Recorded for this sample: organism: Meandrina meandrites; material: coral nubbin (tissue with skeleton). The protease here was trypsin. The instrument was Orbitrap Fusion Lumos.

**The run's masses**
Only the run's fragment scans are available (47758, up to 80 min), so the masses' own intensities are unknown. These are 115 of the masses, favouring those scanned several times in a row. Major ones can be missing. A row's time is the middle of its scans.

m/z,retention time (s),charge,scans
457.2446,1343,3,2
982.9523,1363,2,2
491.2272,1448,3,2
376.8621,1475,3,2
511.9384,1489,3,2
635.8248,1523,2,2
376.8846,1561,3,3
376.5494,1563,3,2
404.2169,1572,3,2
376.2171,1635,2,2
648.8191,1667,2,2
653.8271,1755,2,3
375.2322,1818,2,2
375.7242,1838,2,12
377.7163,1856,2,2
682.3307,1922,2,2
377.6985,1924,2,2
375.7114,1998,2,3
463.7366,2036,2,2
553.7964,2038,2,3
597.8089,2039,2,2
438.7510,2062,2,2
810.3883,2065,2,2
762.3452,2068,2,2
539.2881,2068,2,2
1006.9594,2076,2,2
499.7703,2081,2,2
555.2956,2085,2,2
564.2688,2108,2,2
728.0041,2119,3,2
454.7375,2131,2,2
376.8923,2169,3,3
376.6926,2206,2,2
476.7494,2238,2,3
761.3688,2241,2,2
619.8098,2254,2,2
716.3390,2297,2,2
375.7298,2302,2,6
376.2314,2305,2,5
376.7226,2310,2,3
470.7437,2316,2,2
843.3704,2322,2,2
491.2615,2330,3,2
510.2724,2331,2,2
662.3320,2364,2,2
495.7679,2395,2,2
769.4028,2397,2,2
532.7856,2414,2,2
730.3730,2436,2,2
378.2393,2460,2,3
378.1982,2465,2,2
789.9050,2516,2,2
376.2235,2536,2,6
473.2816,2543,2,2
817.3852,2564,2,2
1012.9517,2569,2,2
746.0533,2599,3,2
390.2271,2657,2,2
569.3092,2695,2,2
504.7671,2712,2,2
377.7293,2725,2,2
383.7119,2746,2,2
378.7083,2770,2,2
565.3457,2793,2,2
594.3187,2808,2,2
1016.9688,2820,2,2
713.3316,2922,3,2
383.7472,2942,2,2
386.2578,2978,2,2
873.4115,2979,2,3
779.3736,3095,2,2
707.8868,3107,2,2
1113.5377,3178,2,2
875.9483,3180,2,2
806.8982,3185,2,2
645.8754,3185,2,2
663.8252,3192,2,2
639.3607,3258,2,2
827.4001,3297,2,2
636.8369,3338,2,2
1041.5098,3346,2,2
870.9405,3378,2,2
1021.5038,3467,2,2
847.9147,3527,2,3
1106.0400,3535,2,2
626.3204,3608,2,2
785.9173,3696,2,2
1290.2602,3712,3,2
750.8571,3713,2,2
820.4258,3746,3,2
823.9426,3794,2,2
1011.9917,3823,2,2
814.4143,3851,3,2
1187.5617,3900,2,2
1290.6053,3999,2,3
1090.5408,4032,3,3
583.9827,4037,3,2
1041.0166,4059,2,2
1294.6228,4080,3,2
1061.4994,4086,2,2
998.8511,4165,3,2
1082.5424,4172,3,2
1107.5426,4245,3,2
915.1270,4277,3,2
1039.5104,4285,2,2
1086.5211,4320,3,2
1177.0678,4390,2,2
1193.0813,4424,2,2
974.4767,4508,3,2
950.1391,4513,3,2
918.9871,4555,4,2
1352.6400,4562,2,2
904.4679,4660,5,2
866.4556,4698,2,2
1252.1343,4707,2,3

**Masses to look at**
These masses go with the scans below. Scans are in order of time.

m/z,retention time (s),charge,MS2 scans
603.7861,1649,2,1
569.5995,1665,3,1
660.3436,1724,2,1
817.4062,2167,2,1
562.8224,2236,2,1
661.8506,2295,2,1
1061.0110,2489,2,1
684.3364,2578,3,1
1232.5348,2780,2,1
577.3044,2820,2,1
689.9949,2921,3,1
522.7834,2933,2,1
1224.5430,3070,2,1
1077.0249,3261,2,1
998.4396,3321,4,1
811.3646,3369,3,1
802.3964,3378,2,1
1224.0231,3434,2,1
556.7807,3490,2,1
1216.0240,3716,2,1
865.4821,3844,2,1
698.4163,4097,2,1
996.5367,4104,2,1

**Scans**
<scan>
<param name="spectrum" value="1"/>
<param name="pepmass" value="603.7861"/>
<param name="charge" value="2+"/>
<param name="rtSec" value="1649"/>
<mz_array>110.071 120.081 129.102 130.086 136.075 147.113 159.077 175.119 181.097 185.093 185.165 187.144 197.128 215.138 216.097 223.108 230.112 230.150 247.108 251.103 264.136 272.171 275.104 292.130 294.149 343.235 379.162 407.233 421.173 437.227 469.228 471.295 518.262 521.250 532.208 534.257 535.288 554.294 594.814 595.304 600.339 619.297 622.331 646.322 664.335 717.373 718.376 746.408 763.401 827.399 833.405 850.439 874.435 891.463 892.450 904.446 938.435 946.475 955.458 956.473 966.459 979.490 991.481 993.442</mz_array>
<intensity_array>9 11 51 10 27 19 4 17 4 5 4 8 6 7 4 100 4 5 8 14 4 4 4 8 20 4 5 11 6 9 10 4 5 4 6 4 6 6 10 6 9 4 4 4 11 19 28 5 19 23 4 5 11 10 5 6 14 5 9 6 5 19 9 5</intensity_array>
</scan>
Interpretation: SYQYEQIM(ox)K isolated at M+1
Assignment confidence: high, 90%
Annotated peaks:
129.102: y1-H2O
130.086: y1-NH3
136.075: imm(Y)
147.113: y1
223.108: a2
230.150: y2-CH4SO
251.103: b2
264.136: int. YQ-CO
292.130: int. YQ
294.149: y2
343.235: y3-CH4SO
379.162: b3
407.233: y3
421.173: int. QYE
469.228: y7-H2O++
471.295: y4-CH4SO
518.262: y4-NH3
534.257: int. YEQI
535.288: y4
600.339: y5-CH4SO
646.322: y5-H2O
664.335: y5
763.401: y6-CH4SO
827.399: y6
891.463: y7-CH4SO
938.435: y7-NH3
955.458: y7

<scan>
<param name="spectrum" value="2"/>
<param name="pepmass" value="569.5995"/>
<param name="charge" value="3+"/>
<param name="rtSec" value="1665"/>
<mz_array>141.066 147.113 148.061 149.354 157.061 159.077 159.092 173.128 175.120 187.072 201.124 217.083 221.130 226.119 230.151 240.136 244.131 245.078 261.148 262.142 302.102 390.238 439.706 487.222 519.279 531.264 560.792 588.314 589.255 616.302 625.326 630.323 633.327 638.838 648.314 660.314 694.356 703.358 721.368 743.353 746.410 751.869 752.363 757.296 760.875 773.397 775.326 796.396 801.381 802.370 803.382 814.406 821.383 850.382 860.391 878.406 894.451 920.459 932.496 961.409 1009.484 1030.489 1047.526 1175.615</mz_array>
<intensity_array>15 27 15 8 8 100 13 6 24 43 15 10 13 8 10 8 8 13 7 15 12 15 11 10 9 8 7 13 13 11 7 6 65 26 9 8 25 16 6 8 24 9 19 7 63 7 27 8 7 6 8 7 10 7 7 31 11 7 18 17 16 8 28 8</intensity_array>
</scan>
Interpretation: DADETKN(deam)WINEKDK
Assignment confidence: very high, 99%
Annotated peaks:
147.113: y1
159.077: a2
159.092: imm(W)
187.072: b2
217.083: int. DE-CO
230.151: int. TK
244.131: y2-H2O
245.078: int. DE
262.142: y2
302.102: b3
390.238: y3
487.222: int. NEKD
519.279: y4
531.264: y13+++
588.314: y9++
616.302: y5-NH3
630.323: y10-NH3++
633.327: y5
638.838: y10++
694.356: y11-H2O++
703.358: y11++
746.410: y6
751.869: y12-H2O++
752.363: y12-NH3++
757.296: b7-H2O
760.875: y12++
775.326: b7
796.396: y13++
932.496: y7
961.409: b8
1030.489: y8-NH3
1047.526: y8
1175.615: y9

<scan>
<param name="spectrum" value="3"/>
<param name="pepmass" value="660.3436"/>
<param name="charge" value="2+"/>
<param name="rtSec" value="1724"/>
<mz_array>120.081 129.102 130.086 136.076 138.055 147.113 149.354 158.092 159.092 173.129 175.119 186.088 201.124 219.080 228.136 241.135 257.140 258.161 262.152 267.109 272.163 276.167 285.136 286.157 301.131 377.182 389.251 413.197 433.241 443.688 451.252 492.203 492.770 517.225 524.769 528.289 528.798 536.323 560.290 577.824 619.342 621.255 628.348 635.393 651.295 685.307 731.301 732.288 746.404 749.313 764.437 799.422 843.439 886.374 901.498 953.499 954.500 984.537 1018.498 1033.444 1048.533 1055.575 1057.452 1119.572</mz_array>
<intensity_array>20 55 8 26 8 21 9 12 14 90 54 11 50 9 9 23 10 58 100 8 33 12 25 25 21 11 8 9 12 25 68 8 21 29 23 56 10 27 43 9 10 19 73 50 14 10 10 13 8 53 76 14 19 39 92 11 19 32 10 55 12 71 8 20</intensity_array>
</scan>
Interpretation: TVAM(ox)HEVFLTR
Assignment confidence: very high, 99%
Annotated peaks:
120.081: imm(F)
158.092: y1-NH3
173.129: a2
175.119: y1
201.124: b2
258.161: y2-H2O
272.163: b3
276.167: y2
389.251: y3
451.252: y7++
492.770: y8-CH4SO++
524.769: y8++
528.289: y9-CH4SO++
536.323: y4
560.290: y9++
628.348: precursor-CH4SO++
635.393: y5
685.307: b6
764.437: y6
901.498: y7
984.537: y8-CH4SO
1048.533: y8
1055.575: y9-CH4SO
1119.572: y9

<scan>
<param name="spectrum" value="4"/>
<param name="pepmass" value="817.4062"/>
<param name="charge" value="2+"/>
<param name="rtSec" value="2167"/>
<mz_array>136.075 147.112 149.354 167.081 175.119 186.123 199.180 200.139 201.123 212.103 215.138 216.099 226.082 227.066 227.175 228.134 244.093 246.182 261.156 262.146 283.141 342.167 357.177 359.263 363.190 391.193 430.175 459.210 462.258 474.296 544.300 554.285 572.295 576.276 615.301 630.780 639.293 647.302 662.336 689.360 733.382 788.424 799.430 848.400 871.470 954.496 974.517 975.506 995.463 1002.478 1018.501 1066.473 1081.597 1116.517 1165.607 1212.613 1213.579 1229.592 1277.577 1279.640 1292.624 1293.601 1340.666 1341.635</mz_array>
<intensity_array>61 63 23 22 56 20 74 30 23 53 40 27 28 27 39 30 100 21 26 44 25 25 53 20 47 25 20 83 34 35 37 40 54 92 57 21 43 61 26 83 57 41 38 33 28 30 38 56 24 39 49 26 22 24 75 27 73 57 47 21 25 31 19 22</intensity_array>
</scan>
Interpretation: LINPNM(ox)M(ox)VLGQESR
Assignment confidence: very high, 99%
Annotated peaks:
175.119: y1
199.180: a2
227.175: b2
262.146: y2
391.193: y3
576.276: y5
615.301: y11-CH4SO++
647.302: y11++
689.360: y6
788.424: y7
1018.501: y9-CH4SO
1229.592: y11-CH4SO
1293.601: y11

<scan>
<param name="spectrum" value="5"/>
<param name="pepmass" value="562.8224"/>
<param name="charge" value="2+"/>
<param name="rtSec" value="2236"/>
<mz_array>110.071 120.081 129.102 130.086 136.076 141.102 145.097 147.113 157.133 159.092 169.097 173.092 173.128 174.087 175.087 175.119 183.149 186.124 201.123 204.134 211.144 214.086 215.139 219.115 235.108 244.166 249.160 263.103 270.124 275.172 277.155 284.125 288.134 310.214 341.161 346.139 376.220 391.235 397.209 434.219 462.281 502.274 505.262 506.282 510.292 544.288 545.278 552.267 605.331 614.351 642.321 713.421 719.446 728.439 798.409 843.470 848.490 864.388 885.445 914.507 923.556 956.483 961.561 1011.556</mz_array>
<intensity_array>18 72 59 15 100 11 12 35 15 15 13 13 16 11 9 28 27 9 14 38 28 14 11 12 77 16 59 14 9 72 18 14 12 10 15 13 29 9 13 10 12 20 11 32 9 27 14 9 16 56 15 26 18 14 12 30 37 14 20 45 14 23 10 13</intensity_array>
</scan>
Interpretation: YLESIKFPK
Assignment confidence: very high, 99%
Annotated peaks:
120.081: imm(F)
129.102: y1-H2O
130.086: y1-NH3
136.076: imm(Y)
147.113: y1
244.166: y2
249.160: a2
277.155: b2
391.235: y3
719.446: y6
848.490: y7

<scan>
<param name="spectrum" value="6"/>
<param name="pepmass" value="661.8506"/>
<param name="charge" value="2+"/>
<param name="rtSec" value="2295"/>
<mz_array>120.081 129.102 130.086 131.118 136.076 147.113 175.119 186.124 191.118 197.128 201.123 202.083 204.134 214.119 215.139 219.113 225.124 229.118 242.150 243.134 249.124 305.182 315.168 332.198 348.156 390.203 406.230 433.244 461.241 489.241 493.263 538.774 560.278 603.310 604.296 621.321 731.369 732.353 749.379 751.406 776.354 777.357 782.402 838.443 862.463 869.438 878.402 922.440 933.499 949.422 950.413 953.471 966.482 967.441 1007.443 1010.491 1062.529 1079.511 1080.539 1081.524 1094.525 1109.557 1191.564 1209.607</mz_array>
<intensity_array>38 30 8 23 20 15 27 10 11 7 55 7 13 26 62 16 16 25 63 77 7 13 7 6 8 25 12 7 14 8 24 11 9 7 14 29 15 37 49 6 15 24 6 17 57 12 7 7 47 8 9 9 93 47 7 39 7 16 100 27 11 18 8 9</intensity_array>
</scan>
Interpretation: no confident match

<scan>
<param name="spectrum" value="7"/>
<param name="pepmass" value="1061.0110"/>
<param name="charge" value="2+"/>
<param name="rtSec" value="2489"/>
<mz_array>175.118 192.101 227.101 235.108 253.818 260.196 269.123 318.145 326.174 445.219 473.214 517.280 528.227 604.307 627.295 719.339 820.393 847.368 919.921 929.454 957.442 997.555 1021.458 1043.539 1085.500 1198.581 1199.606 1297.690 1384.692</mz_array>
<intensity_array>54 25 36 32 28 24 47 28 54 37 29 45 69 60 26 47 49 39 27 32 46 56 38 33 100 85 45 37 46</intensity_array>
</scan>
Interpretation: YVPGN(deam)GFSIVGAHTDSPC(cam)LK isolated at M+1
Assignment confidence: high, 90%
Annotated peaks:
260.196: y2
517.280: y4
604.307: y5
719.339: y6
820.393: y7
929.454: y18++
957.442: y8
1085.500: y10
1384.692: y13

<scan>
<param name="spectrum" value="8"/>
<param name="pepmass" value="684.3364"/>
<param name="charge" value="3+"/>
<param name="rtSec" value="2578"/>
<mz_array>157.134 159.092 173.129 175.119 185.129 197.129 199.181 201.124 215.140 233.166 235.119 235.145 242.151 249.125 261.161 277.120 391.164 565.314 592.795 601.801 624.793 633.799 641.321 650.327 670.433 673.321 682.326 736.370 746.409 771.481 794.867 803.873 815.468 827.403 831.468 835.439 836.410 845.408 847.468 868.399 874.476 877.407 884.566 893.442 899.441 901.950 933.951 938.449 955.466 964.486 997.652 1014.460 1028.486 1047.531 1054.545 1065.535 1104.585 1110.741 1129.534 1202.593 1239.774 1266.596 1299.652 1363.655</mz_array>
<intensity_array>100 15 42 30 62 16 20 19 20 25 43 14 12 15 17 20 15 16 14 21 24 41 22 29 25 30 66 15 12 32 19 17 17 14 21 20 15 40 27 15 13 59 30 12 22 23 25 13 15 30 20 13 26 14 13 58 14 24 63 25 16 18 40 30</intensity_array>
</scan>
Interpretation: ALIFENPHTEYTM(ox)EALR
Assignment confidence: very high, 99%
Annotated peaks:
157.134: a2
175.119: y1
185.129: b2
233.166: int. IF-CO
249.125: int. FE-CO
261.161: int. IF
277.120: int. FE
391.164: int. FEN
601.801: y10-CH4SO++
624.793: y10-H2O++
633.799: y10++
650.327: y11-CH4SO++
673.321: y11-H2O++
682.326: y11++
736.370: y6
794.867: y13-H2O++
803.873: y13++
835.439: y7-CH4SO
845.408: y14-CH4SO++
868.399: y14-H2O++
877.407: y14++
899.441: y7
901.950: y15-CH4SO++
933.951: y15++
964.486: y8-CH4SO
1028.486: y8
1065.535: y9-CH4SO
1129.534: y9
1202.593: y10-CH4SO
1266.596: y10
1299.652: y11-CH4SO
1363.655: y11

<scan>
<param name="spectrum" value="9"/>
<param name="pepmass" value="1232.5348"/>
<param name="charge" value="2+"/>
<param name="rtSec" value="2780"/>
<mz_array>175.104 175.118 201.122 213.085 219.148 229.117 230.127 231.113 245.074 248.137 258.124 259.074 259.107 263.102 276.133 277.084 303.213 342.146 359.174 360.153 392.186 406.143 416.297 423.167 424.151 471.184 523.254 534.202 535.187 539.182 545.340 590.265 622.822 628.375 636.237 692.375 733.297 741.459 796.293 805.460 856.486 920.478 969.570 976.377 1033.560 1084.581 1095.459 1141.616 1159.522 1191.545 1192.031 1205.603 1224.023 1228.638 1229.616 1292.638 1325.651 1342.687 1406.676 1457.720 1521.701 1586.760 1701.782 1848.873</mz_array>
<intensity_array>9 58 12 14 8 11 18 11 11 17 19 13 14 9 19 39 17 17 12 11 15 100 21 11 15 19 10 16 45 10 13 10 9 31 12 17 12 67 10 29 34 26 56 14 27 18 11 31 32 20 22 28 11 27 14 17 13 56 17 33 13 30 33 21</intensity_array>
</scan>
Interpretation: QFM(ox)EFDEDNSGDIDIM(ox)ELKR
Assignment confidence: very high, 99%
Annotated peaks:
175.118: y1
201.122: int. DI-CO
229.117: int. DI
245.074: int. DE
248.137: a2
258.124: b2-H2O
259.074: int. M(ox)E-H2O
259.107: b2-NH3
263.102: int. FD
276.133: b2
277.084: int. M(ox)E
303.213: y2
406.143: b3-NH3
416.297: y3
423.167: b3
424.151: int. FM(ox)E
534.202: b4-H2O
535.187: b4-NH3
539.182: int. M(ox)EFD
545.340: y4
628.375: y5-CH4SO
692.375: y5
741.459: y6-CH4SO
796.293: b6-H2O
805.460: y6
856.486: y7-CH4SO
920.478: y7
969.570: y8-CH4SO
1033.560: y8
1141.616: y10-CH4SO
1159.522: y19-H2O++
1205.603: y10
1224.023: precursor-NH3++
1292.638: y11
1342.687: y12-CH4SO
1406.676: y12
1457.720: y13-CH4SO
1521.701: y13
1586.760: y14-CH4SO
1701.782: y15-CH4SO

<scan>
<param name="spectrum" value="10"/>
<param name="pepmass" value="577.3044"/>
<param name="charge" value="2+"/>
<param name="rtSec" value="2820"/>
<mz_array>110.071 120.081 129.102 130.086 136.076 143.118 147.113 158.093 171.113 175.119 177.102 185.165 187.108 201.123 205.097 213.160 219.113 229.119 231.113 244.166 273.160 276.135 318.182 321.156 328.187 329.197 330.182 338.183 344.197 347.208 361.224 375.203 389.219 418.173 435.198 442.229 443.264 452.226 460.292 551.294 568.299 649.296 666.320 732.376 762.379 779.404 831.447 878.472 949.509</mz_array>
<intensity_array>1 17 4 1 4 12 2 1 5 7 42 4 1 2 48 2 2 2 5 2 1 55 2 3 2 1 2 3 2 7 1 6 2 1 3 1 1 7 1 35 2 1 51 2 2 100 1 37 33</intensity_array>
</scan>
Interpretation: GFAVLDVNYR
Assignment confidence: very high, 99%
Annotated peaks:
120.081: imm(F)
136.076: imm(Y)
143.118: int. AV-CO
158.093: y1-NH3
171.113: int. AV
175.119: y1
177.102: a2
185.165: int. VL-CO
201.123: int. LD-CO
205.097: b2
213.160: int. VL
219.113: int. FA
229.119: int. LD
276.135: b3
318.182: int. FAV
321.156: y2-NH3
328.187: int. VLD
338.183: y2
347.208: a4
375.203: b4
435.198: y3-NH3
442.229: int. LDVN
452.226: y3
551.294: y4
568.299: precursor-H2O++
649.296: y5-NH3
666.320: y5
762.379: y6-NH3
779.404: y6
878.472: y7
949.509: y8

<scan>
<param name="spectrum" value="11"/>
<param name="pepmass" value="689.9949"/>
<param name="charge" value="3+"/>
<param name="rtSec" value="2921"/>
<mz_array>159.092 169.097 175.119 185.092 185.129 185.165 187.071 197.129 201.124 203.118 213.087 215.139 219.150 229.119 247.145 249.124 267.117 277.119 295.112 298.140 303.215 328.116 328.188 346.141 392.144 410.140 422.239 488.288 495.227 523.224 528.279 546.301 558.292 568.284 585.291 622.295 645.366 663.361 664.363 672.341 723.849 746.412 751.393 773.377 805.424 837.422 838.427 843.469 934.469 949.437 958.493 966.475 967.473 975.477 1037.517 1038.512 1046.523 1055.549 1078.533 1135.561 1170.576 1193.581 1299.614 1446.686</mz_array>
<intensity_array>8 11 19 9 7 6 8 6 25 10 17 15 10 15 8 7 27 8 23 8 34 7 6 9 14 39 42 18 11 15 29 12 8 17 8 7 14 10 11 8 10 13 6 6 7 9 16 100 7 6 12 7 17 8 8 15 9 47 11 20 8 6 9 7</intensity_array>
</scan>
Interpretation: M(ox)FDIVFEDPDPAKQ(deam)DKR
Assignment confidence: very low, 30%
Annotated peaks:
169.097: int. PA
175.119: y1
185.092: int. DP-CO
201.124: int. DI-CO
213.087: int. DP
219.150: int. VF-CO
229.119: int. DI
247.145: int. VF
249.124: int. FE-CO
267.117: a2
277.119: int. FE
295.112: b2
303.215: y2
328.116: int. DPD
328.188: int. DIV
346.141: b3-CH4SO
392.144: int. FED
410.140: b3
422.239: y7++
495.227: a4
523.224: b4
528.279: y9++
558.292: b5-CH4SO
622.295: b5
723.849: y12++
746.412: y6
773.377: y13++
843.469: y7
949.437: b8-CH4SO
958.493: y8
1038.512: y9-NH3
1055.549: y9
1170.576: y10
1299.614: y11
1446.686: y12

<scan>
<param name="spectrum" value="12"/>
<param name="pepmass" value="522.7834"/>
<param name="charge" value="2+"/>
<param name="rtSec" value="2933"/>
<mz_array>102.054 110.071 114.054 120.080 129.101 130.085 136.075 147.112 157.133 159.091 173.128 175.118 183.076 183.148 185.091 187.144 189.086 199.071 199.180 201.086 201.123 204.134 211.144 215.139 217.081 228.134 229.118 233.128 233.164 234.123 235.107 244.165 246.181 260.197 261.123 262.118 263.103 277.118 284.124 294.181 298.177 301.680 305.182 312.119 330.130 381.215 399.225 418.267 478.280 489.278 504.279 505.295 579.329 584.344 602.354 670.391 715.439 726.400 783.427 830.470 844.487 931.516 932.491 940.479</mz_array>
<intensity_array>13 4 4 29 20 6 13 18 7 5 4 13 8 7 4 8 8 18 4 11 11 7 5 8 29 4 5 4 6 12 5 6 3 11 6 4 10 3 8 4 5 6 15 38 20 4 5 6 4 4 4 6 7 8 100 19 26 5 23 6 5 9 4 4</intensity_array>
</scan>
Interpretation: (ac)-ASELPSLTGK
Assignment confidence: very high, 99%
Annotated peaks:
102.054: imm(E)
114.054: b1
129.101: y1-H2O
130.085: y1-NH3
147.112: y1
173.128: int. SL-CO
183.076: b2-H2O
183.148: int. LP-CO
185.091: int. PS
187.144: int. LT-CO
189.086: int. SE-CO
199.071: int. SE-H2O
201.086: b2
201.123: int. SL
204.134: y2
211.144: int. LP
215.139: int. LT
217.081: int. SE
298.177: int. LPS
301.680: y6++
305.182: y3
312.119: b3-H2O
330.130: b3
399.225: int. PSLT
418.267: y4
505.295: y5
584.344: y6-H2O
602.354: y6
715.439: y7
844.487: y8
931.516: y9

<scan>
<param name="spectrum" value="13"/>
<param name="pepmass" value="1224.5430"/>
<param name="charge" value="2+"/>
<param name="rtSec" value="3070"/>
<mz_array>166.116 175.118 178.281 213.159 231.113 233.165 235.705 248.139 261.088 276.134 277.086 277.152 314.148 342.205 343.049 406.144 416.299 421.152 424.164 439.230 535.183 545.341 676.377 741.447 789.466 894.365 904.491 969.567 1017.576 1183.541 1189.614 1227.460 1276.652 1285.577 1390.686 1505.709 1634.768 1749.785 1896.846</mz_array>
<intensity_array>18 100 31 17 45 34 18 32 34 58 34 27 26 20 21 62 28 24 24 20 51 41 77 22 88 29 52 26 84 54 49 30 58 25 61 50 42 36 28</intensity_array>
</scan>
Relative to scan 9, this peptide measures about 15.98 Da lighter. Shared peaks include scan 9's b2, y1, y3 and y4. Shifted by that mass: scan 9's y5 to 676.377, y6 to 789.466, y7 to 904.491, y8 to 1017.576, y10 to 1189.614.
Interpretation: QFM(ox)EFDEDNSGDIDIMELKR
Assignment confidence: very high, 99%
Annotated peaks:
175.118: y1
248.139: a2
261.088: int. ME
276.134: b2
277.086: int. M(ox)E
406.144: b3-NH3
416.299: y3
535.183: b4-NH3
545.341: y4
676.377: y5
789.466: y6
904.491: y7
1017.576: y8
1189.614: y10
1276.652: y11
1390.686: y12
1505.709: y13
1634.768: y14
1749.785: y15
1896.846: y16

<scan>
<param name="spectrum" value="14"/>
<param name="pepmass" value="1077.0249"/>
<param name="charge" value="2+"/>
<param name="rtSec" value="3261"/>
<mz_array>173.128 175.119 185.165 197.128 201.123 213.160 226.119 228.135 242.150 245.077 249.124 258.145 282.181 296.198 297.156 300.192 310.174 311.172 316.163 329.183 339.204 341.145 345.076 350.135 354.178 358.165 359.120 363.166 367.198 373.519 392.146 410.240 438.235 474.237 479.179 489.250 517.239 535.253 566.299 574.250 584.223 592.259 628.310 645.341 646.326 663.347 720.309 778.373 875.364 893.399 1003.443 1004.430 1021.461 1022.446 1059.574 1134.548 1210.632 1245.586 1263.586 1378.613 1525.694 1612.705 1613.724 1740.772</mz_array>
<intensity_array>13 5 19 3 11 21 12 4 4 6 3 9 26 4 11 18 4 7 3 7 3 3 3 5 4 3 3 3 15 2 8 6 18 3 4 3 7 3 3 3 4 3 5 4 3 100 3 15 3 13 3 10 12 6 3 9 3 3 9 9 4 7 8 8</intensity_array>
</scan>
Interpretation: VLSIGASFDELQDDPQAGYK
Assignment confidence: very high, 99%
Annotated peaks:
173.128: int. LS-CO
185.165: a2
201.123: int. LS
213.160: b2
226.119: int. PQ
242.150: int. LQ
245.077: int. DE
258.145: int. SIG
282.181: b3-H2O
297.156: int. PQA
300.192: b3
310.174: y2
329.183: int. SIGA
341.145: int. DPQ
350.135: int. SFD
354.178: int. PQAG
359.120: int. QDD
363.166: int. GASF
367.198: y3
392.146: int. FDE
438.235: y4
479.179: int. SFDE
517.239: int. PQAGY
566.299: y5
646.326: y6-NH3
663.347: y6
778.373: y7
893.399: y8
1003.443: y9-H2O
1004.430: y9-NH3
1021.461: y9
1134.548: y10
1245.586: y11-H2O
1263.586: y11
1378.613: y12
1525.694: y13
1612.705: y14
1740.772: y16

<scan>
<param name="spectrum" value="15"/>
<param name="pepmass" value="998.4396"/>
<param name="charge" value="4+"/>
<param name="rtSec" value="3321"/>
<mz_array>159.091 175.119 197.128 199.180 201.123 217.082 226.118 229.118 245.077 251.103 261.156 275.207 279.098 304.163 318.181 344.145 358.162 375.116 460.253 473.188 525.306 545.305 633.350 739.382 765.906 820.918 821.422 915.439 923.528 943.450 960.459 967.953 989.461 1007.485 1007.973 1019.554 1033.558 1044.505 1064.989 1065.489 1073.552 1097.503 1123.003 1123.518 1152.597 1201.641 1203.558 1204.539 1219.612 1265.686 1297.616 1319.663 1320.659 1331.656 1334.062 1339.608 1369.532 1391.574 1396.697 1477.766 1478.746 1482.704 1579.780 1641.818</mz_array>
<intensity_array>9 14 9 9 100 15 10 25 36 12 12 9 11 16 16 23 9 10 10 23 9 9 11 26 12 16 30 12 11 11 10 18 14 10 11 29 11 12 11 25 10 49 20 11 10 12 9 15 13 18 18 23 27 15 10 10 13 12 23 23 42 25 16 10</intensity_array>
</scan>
Interpretation: no confident match

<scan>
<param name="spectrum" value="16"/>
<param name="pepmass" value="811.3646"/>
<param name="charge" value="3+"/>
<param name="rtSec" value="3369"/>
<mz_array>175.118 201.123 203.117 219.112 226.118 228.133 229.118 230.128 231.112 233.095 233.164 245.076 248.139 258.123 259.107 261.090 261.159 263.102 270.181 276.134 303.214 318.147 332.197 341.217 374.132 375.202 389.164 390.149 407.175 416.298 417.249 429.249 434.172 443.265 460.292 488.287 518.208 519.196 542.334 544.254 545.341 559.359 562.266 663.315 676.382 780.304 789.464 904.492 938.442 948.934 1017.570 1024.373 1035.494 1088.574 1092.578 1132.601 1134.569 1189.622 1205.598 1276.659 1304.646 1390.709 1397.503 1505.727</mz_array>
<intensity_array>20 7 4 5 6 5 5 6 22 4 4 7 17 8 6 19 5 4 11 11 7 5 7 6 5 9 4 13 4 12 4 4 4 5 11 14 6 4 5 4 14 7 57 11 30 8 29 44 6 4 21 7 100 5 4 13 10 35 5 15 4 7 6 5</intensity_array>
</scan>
Relative to scan 13, the neutral mass is about 16.00 Da lighter. Shared peaks include scan 13's y5, y6, y7, y8, y10, y11, y12 and y13.
Interpretation: QFMEFDEDNSGDIDIMELKR
Assignment confidence: very high, 99%
Annotated peaks:
175.118: y1
201.123: int. DI-CO
229.118: int. DI
233.095: int. ME-CO
245.076: int. DE
248.139: a2
258.123: b2-H2O
259.107: b2-NH3
261.090: int. ME
263.102: int. FD
276.134: b2
303.214: y2
374.132: int. DNSG
389.164: b3-H2O
390.149: b3-NH3
407.175: b3
416.298: y3
518.208: b4-H2O
519.196: b4-NH3
545.341: y4
676.382: y5
780.304: b6-H2O
789.464: y6
904.492: y7
948.934: y16++
1017.570: y8
1024.373: b8-H2O
1132.601: y9
1189.622: y10
1276.659: y11
1390.709: y12
1397.503: b12-H2O
1505.727: y13

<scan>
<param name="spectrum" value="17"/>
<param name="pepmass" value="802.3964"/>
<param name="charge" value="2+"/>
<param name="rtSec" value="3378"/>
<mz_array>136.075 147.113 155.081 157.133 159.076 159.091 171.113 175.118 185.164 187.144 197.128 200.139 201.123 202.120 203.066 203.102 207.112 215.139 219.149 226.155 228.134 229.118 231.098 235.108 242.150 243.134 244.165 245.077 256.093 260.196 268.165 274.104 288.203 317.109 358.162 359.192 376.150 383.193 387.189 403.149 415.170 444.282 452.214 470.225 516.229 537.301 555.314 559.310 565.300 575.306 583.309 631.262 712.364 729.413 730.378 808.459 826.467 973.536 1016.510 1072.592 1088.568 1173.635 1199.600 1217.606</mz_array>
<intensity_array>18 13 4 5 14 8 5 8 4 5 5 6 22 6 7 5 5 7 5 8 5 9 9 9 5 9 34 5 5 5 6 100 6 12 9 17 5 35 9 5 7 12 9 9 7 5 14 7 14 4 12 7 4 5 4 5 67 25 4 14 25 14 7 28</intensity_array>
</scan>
Interpretation: TGDIEDFPGLDSLPK
Assignment confidence: very high, 99%
Annotated peaks:
147.113: y1
155.081: int. PG
159.076: b2
171.113: int. GL
201.123: int. SL
203.066: int. DS
215.139: int. IE-CO
226.155: y2-H2O
229.118: int. DI
243.134: int. IE
244.165: y2
245.077: int. ED
256.093: b3-H2O
268.165: int. PGL
274.104: b3
358.162: int. DIE
359.192: a4
383.193: int. PGLD
387.189: b4
444.282: y4
470.225: int. PGLDS
516.229: b5
559.310: y5
583.309: int. PGLDSL
631.262: b6
729.413: y7
808.459: y8-H2O
826.467: y8
973.536: y9
1088.568: y10
1199.600: y11-H2O
1217.606: y11

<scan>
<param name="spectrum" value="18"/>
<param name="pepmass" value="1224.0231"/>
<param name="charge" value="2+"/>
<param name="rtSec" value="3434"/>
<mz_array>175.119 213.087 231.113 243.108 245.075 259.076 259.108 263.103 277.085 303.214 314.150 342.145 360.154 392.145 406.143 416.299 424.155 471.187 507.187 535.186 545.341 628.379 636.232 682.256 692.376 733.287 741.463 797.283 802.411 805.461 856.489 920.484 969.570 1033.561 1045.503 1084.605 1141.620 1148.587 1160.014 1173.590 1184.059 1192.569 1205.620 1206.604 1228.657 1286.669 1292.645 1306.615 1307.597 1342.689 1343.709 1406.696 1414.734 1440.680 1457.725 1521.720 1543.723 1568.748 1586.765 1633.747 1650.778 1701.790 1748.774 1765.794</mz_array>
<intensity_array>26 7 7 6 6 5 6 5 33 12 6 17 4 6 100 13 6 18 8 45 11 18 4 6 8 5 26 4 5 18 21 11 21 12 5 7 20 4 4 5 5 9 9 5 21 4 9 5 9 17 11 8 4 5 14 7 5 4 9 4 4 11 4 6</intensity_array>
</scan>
Against scan 13, this peptide measures about 1.04 Da lighter. The peaks in common include scan 13's y1, y3 and y4.
Interpretation: (pyro)-QFM(ox)EFDEDNSGDIDIM(ox)ELKR
Assignment confidence: very high, 99%
Annotated peaks:
175.119: y1
231.113: a2
245.075: int. DE
259.076: int. M(ox)E-H2O
259.108: b2
263.103: int. FD
277.085: int. M(ox)E
303.214: y2
342.145: b3-CH4SO
392.145: int. EFD
406.143: b3
416.299: y3
424.155: int. FM(ox)E
471.187: b4-CH4SO
507.187: a4
535.186: b4
545.341: y4
628.379: y5-CH4SO
682.256: b5
692.376: y5
733.287: b6-CH4SO
741.463: y6-CH4SO
797.283: b6
805.461: y6
856.489: y7-CH4SO
920.484: y7
969.570: y8-CH4SO
1033.561: y8
1084.605: y9-CH4SO
1141.620: y10-CH4SO
1148.587: y9
1205.620: y10
1228.657: y11-CH4SO
1292.645: y11
1342.689: y12-CH4SO
1406.696: y12
1457.725: y13-CH4SO
1521.720: y13
1586.765: y14-CH4SO
1633.747: y14-NH3
1650.778: y14
1701.790: y15-CH4SO
1748.774: y15-NH3
1765.794: y15

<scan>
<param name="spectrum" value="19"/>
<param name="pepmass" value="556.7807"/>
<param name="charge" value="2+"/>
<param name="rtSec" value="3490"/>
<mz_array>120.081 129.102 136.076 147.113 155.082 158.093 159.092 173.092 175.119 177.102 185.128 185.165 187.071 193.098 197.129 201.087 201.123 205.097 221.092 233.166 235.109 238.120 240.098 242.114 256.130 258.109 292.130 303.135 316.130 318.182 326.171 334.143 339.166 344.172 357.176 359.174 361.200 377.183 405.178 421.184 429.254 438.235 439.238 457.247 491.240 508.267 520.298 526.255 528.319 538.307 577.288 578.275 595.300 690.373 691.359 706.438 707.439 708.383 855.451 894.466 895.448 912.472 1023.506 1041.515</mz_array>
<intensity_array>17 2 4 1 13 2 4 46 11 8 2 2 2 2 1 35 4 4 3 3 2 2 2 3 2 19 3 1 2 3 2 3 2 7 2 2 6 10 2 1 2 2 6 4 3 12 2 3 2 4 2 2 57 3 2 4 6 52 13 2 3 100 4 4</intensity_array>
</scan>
Interpretation: AEGFLSFWR
Assignment confidence: very high, 99%
Annotated peaks:
120.081: imm(F)
158.093: y1-NH3
159.092: imm(W)
173.092: a2
175.119: y1
177.102: int. GF-CO
187.071: int. EG
201.087: b2
201.123: int. LS
205.097: int. GF
235.109: int. SF
240.098: b3-H2O
258.109: b3
318.182: int. GFL
344.172: y2-NH3
361.200: y2
377.183: a4
405.178: b4
421.184: int. SFW
491.240: y3-NH3
508.267: y3
577.288: y4-H2O
578.275: y4-NH3
595.300: y4
690.373: y5-H2O
691.359: y5-NH3
708.383: y5
855.451: y6
894.466: y7-H2O
895.448: y7-NH3
912.472: y7
1023.506: y8-H2O
1041.515: y8

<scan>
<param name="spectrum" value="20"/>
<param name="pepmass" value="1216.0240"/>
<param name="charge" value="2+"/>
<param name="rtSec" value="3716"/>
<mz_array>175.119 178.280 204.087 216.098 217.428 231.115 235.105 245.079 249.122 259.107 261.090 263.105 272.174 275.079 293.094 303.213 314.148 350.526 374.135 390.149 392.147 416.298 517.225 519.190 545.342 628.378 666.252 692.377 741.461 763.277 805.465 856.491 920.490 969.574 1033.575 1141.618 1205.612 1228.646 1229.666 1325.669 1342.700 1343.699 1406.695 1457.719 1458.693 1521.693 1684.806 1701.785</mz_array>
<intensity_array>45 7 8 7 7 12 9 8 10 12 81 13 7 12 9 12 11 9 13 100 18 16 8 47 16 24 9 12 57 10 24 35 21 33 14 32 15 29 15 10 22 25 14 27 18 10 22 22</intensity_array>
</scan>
Against scan 18, this peptide measures about 16.00 Da lighter. The peaks in common include that scan's y3, y4, y5, y6, y7, y8, y10 and y12. Shifted by that mass: that scan's b3 to 390.149, b4 to 519.190, b5 to 666.252.
Interpretation: (pyro)-QFMEFDEDNSGDIDIM(ox)ELKR
Assignment confidence: very high, 99%
Annotated peaks:
175.119: y1
231.115: a2
259.107: b2
303.213: y2
374.135: int. EFD-H2O
390.149: b3
392.147: int. EFD
416.298: y3
519.190: b4
545.342: y4
628.378: y5-CH4SO
666.252: b5
692.377: y5
741.461: y6-CH4SO
763.277: b6-H2O
805.465: y6
856.491: y7-CH4SO
920.490: y7
969.574: y8-CH4SO
1033.575: y8
1141.618: y10-CH4SO
1205.612: y10
1228.646: y11-CH4SO
1342.700: y12-CH4SO
1343.699: y12-CH4SO isotope
1406.695: y12
1457.719: y13-CH4SO
1701.785: y15-CH4SO

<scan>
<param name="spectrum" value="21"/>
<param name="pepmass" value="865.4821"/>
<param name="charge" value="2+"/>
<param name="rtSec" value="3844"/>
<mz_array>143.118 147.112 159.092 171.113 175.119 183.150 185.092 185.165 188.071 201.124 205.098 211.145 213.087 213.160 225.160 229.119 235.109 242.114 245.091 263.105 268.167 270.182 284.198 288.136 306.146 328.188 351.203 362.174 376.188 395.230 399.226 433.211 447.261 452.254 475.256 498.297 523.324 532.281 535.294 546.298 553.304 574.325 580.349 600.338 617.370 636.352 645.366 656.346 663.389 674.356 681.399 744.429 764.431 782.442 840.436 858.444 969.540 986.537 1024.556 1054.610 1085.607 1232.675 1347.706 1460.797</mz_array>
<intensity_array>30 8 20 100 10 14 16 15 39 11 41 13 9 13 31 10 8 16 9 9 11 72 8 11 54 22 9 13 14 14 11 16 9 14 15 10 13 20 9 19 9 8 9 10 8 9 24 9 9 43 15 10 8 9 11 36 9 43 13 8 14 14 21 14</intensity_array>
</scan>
Interpretation: VAVLDFVKPSPIGTTW
Assignment confidence: very high, 99%
Annotated peaks:
143.118: a2
159.092: imm(W)
171.113: b2
183.150: int. PI-CO
185.092: int. PS
185.165: int. VL-CO
201.124: int. LD-CO
205.098: y1
211.145: int. PI
213.160: int. VL
229.119: int. LD
235.109: int. DF-CO
263.105: int. DF
268.167: int. PIG
270.182: b3
284.198: int. AVL
288.136: y2-H2O
306.146: y2
328.188: int. VLD
362.174: int. DFV
376.188: int. LDF
395.230: int. PSPI
399.226: int. AVLD
452.254: int. PSPIG
475.256: int. VLDF
498.297: b5
553.304: int. PSPIGT
617.370: a6
645.366: b6
656.346: y6-H2O
674.356: y6
744.429: b7
840.436: y8-H2O
858.444: y8
986.537: y9
1085.607: y10
1232.675: y11
1347.706: y12
1460.797: y13

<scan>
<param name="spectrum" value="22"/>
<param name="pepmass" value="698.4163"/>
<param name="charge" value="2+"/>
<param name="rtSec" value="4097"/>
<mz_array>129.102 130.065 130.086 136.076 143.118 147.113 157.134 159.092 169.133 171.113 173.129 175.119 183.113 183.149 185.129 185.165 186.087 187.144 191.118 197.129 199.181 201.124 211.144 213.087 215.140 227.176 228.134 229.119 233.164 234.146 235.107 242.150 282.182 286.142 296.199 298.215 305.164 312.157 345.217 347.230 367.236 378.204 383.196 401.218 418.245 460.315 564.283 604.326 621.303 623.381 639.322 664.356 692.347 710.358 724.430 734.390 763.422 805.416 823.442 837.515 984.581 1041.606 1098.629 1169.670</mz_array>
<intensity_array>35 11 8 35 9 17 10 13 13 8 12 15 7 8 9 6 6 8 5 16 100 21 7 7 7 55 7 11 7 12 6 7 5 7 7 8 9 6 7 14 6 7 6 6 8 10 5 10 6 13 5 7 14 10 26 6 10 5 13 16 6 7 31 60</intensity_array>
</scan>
Interpretation: LLAGGFLTYILSK
Assignment confidence: very high, 99%
Annotated peaks:
129.102: y1-H2O
130.086: y1-NH3
136.076: imm(Y)
147.113: y1
157.134: int. LA-CO
173.129: int. LS-CO
183.113: int. LS-H2O
185.129: int. LA
186.087: int. AGG
187.144: int. LT-CO
197.129: int. LT-H2O
199.181: a2
201.124: int. LS
215.140: int. LT
227.176: b2
234.146: y2
242.150: int. LAG
298.215: b3
347.230: y3
378.204: int. LTY
460.315: y4
623.381: y5
724.430: y6
837.515: y7
984.581: y8
1041.606: y9
1098.629: y10
1169.670: y11

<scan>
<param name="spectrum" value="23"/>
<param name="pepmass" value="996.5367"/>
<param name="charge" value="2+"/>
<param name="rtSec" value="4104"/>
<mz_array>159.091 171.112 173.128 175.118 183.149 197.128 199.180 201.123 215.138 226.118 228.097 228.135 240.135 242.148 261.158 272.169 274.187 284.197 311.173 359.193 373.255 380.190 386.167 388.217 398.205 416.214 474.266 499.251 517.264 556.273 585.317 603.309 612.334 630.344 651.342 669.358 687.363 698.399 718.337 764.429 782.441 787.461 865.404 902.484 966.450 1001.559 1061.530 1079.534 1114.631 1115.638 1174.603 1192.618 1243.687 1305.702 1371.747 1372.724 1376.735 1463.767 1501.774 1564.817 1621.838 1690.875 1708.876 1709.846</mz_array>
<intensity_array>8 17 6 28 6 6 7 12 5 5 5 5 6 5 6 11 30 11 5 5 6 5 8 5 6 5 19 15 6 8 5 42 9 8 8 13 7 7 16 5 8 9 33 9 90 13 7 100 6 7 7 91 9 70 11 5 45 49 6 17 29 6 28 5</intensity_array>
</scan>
Interpretation: GILSGTSALLLTFDEAEVR
Assignment confidence: very high, 99%
Annotated peaks:
171.112: b2
173.128: int. LS-CO
175.118: y1
197.128: int. LT-H2O
201.123: int. LS
215.138: int. LT
274.187: y2
284.197: b3
359.193: int. LSGT
474.266: y4
603.309: y5
669.358: b8-H2O
687.363: b8
718.337: y6
782.441: b9-H2O
865.404: y7
902.484: y17-H2O++
966.450: y8
1061.530: y9-H2O
1079.534: y9
1174.603: y10-H2O
1192.618: y10
1305.702: y11
1371.747: b14-H2O
1376.735: y12
1463.767: y13
1564.817: y14
1621.838: y15
1690.875: y16-H2O
1708.876: y16

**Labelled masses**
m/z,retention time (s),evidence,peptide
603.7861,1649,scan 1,SYQYEQIM(ox)K isolated at M+1
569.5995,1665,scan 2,DADETKN(deam)WINEKDK
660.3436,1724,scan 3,TVAM(ox)HEVFLTR
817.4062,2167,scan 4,LINPNM(ox)M(ox)VLGQESR
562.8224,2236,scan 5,YLESIKFPK
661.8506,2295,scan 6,unlabelled
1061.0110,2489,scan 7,YVPGN(deam)GFSIVGAHTDSPC(cam)LK isolated at M+1
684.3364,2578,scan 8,ALIFENPHTEYTM(ox)EALR
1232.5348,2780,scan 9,QFM(ox)EFDEDNSGDIDIM(ox)ELKR
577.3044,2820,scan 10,GFAVLDVNYR
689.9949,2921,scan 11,M(ox)FDIVFEDPDPAKQ(deam)DKR (only a guess)
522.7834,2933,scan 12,(ac)-ASELPSLTGK
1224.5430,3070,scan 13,QFM(ox)EFDEDNSGDIDIMELKR
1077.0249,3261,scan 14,VLSIGASFDELQDDPQAGYK
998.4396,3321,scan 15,unlabelled
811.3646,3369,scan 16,QFMEFDEDNSGDIDIMELKR
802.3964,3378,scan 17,TGDIEDFPGLDSLPK
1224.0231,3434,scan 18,(pyro)-QFM(ox)EFDEDNSGDIDIM(ox)ELKR
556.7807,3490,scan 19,AEGFLSFWR
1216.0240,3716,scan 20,(pyro)-QFMEFDEDNSGDIDIM(ox)ELKR
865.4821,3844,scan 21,VAVLDFVKPSPIGTTW
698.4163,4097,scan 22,LLAGGFLTYILSK
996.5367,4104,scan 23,GILSGTSALLLTFDEAEVR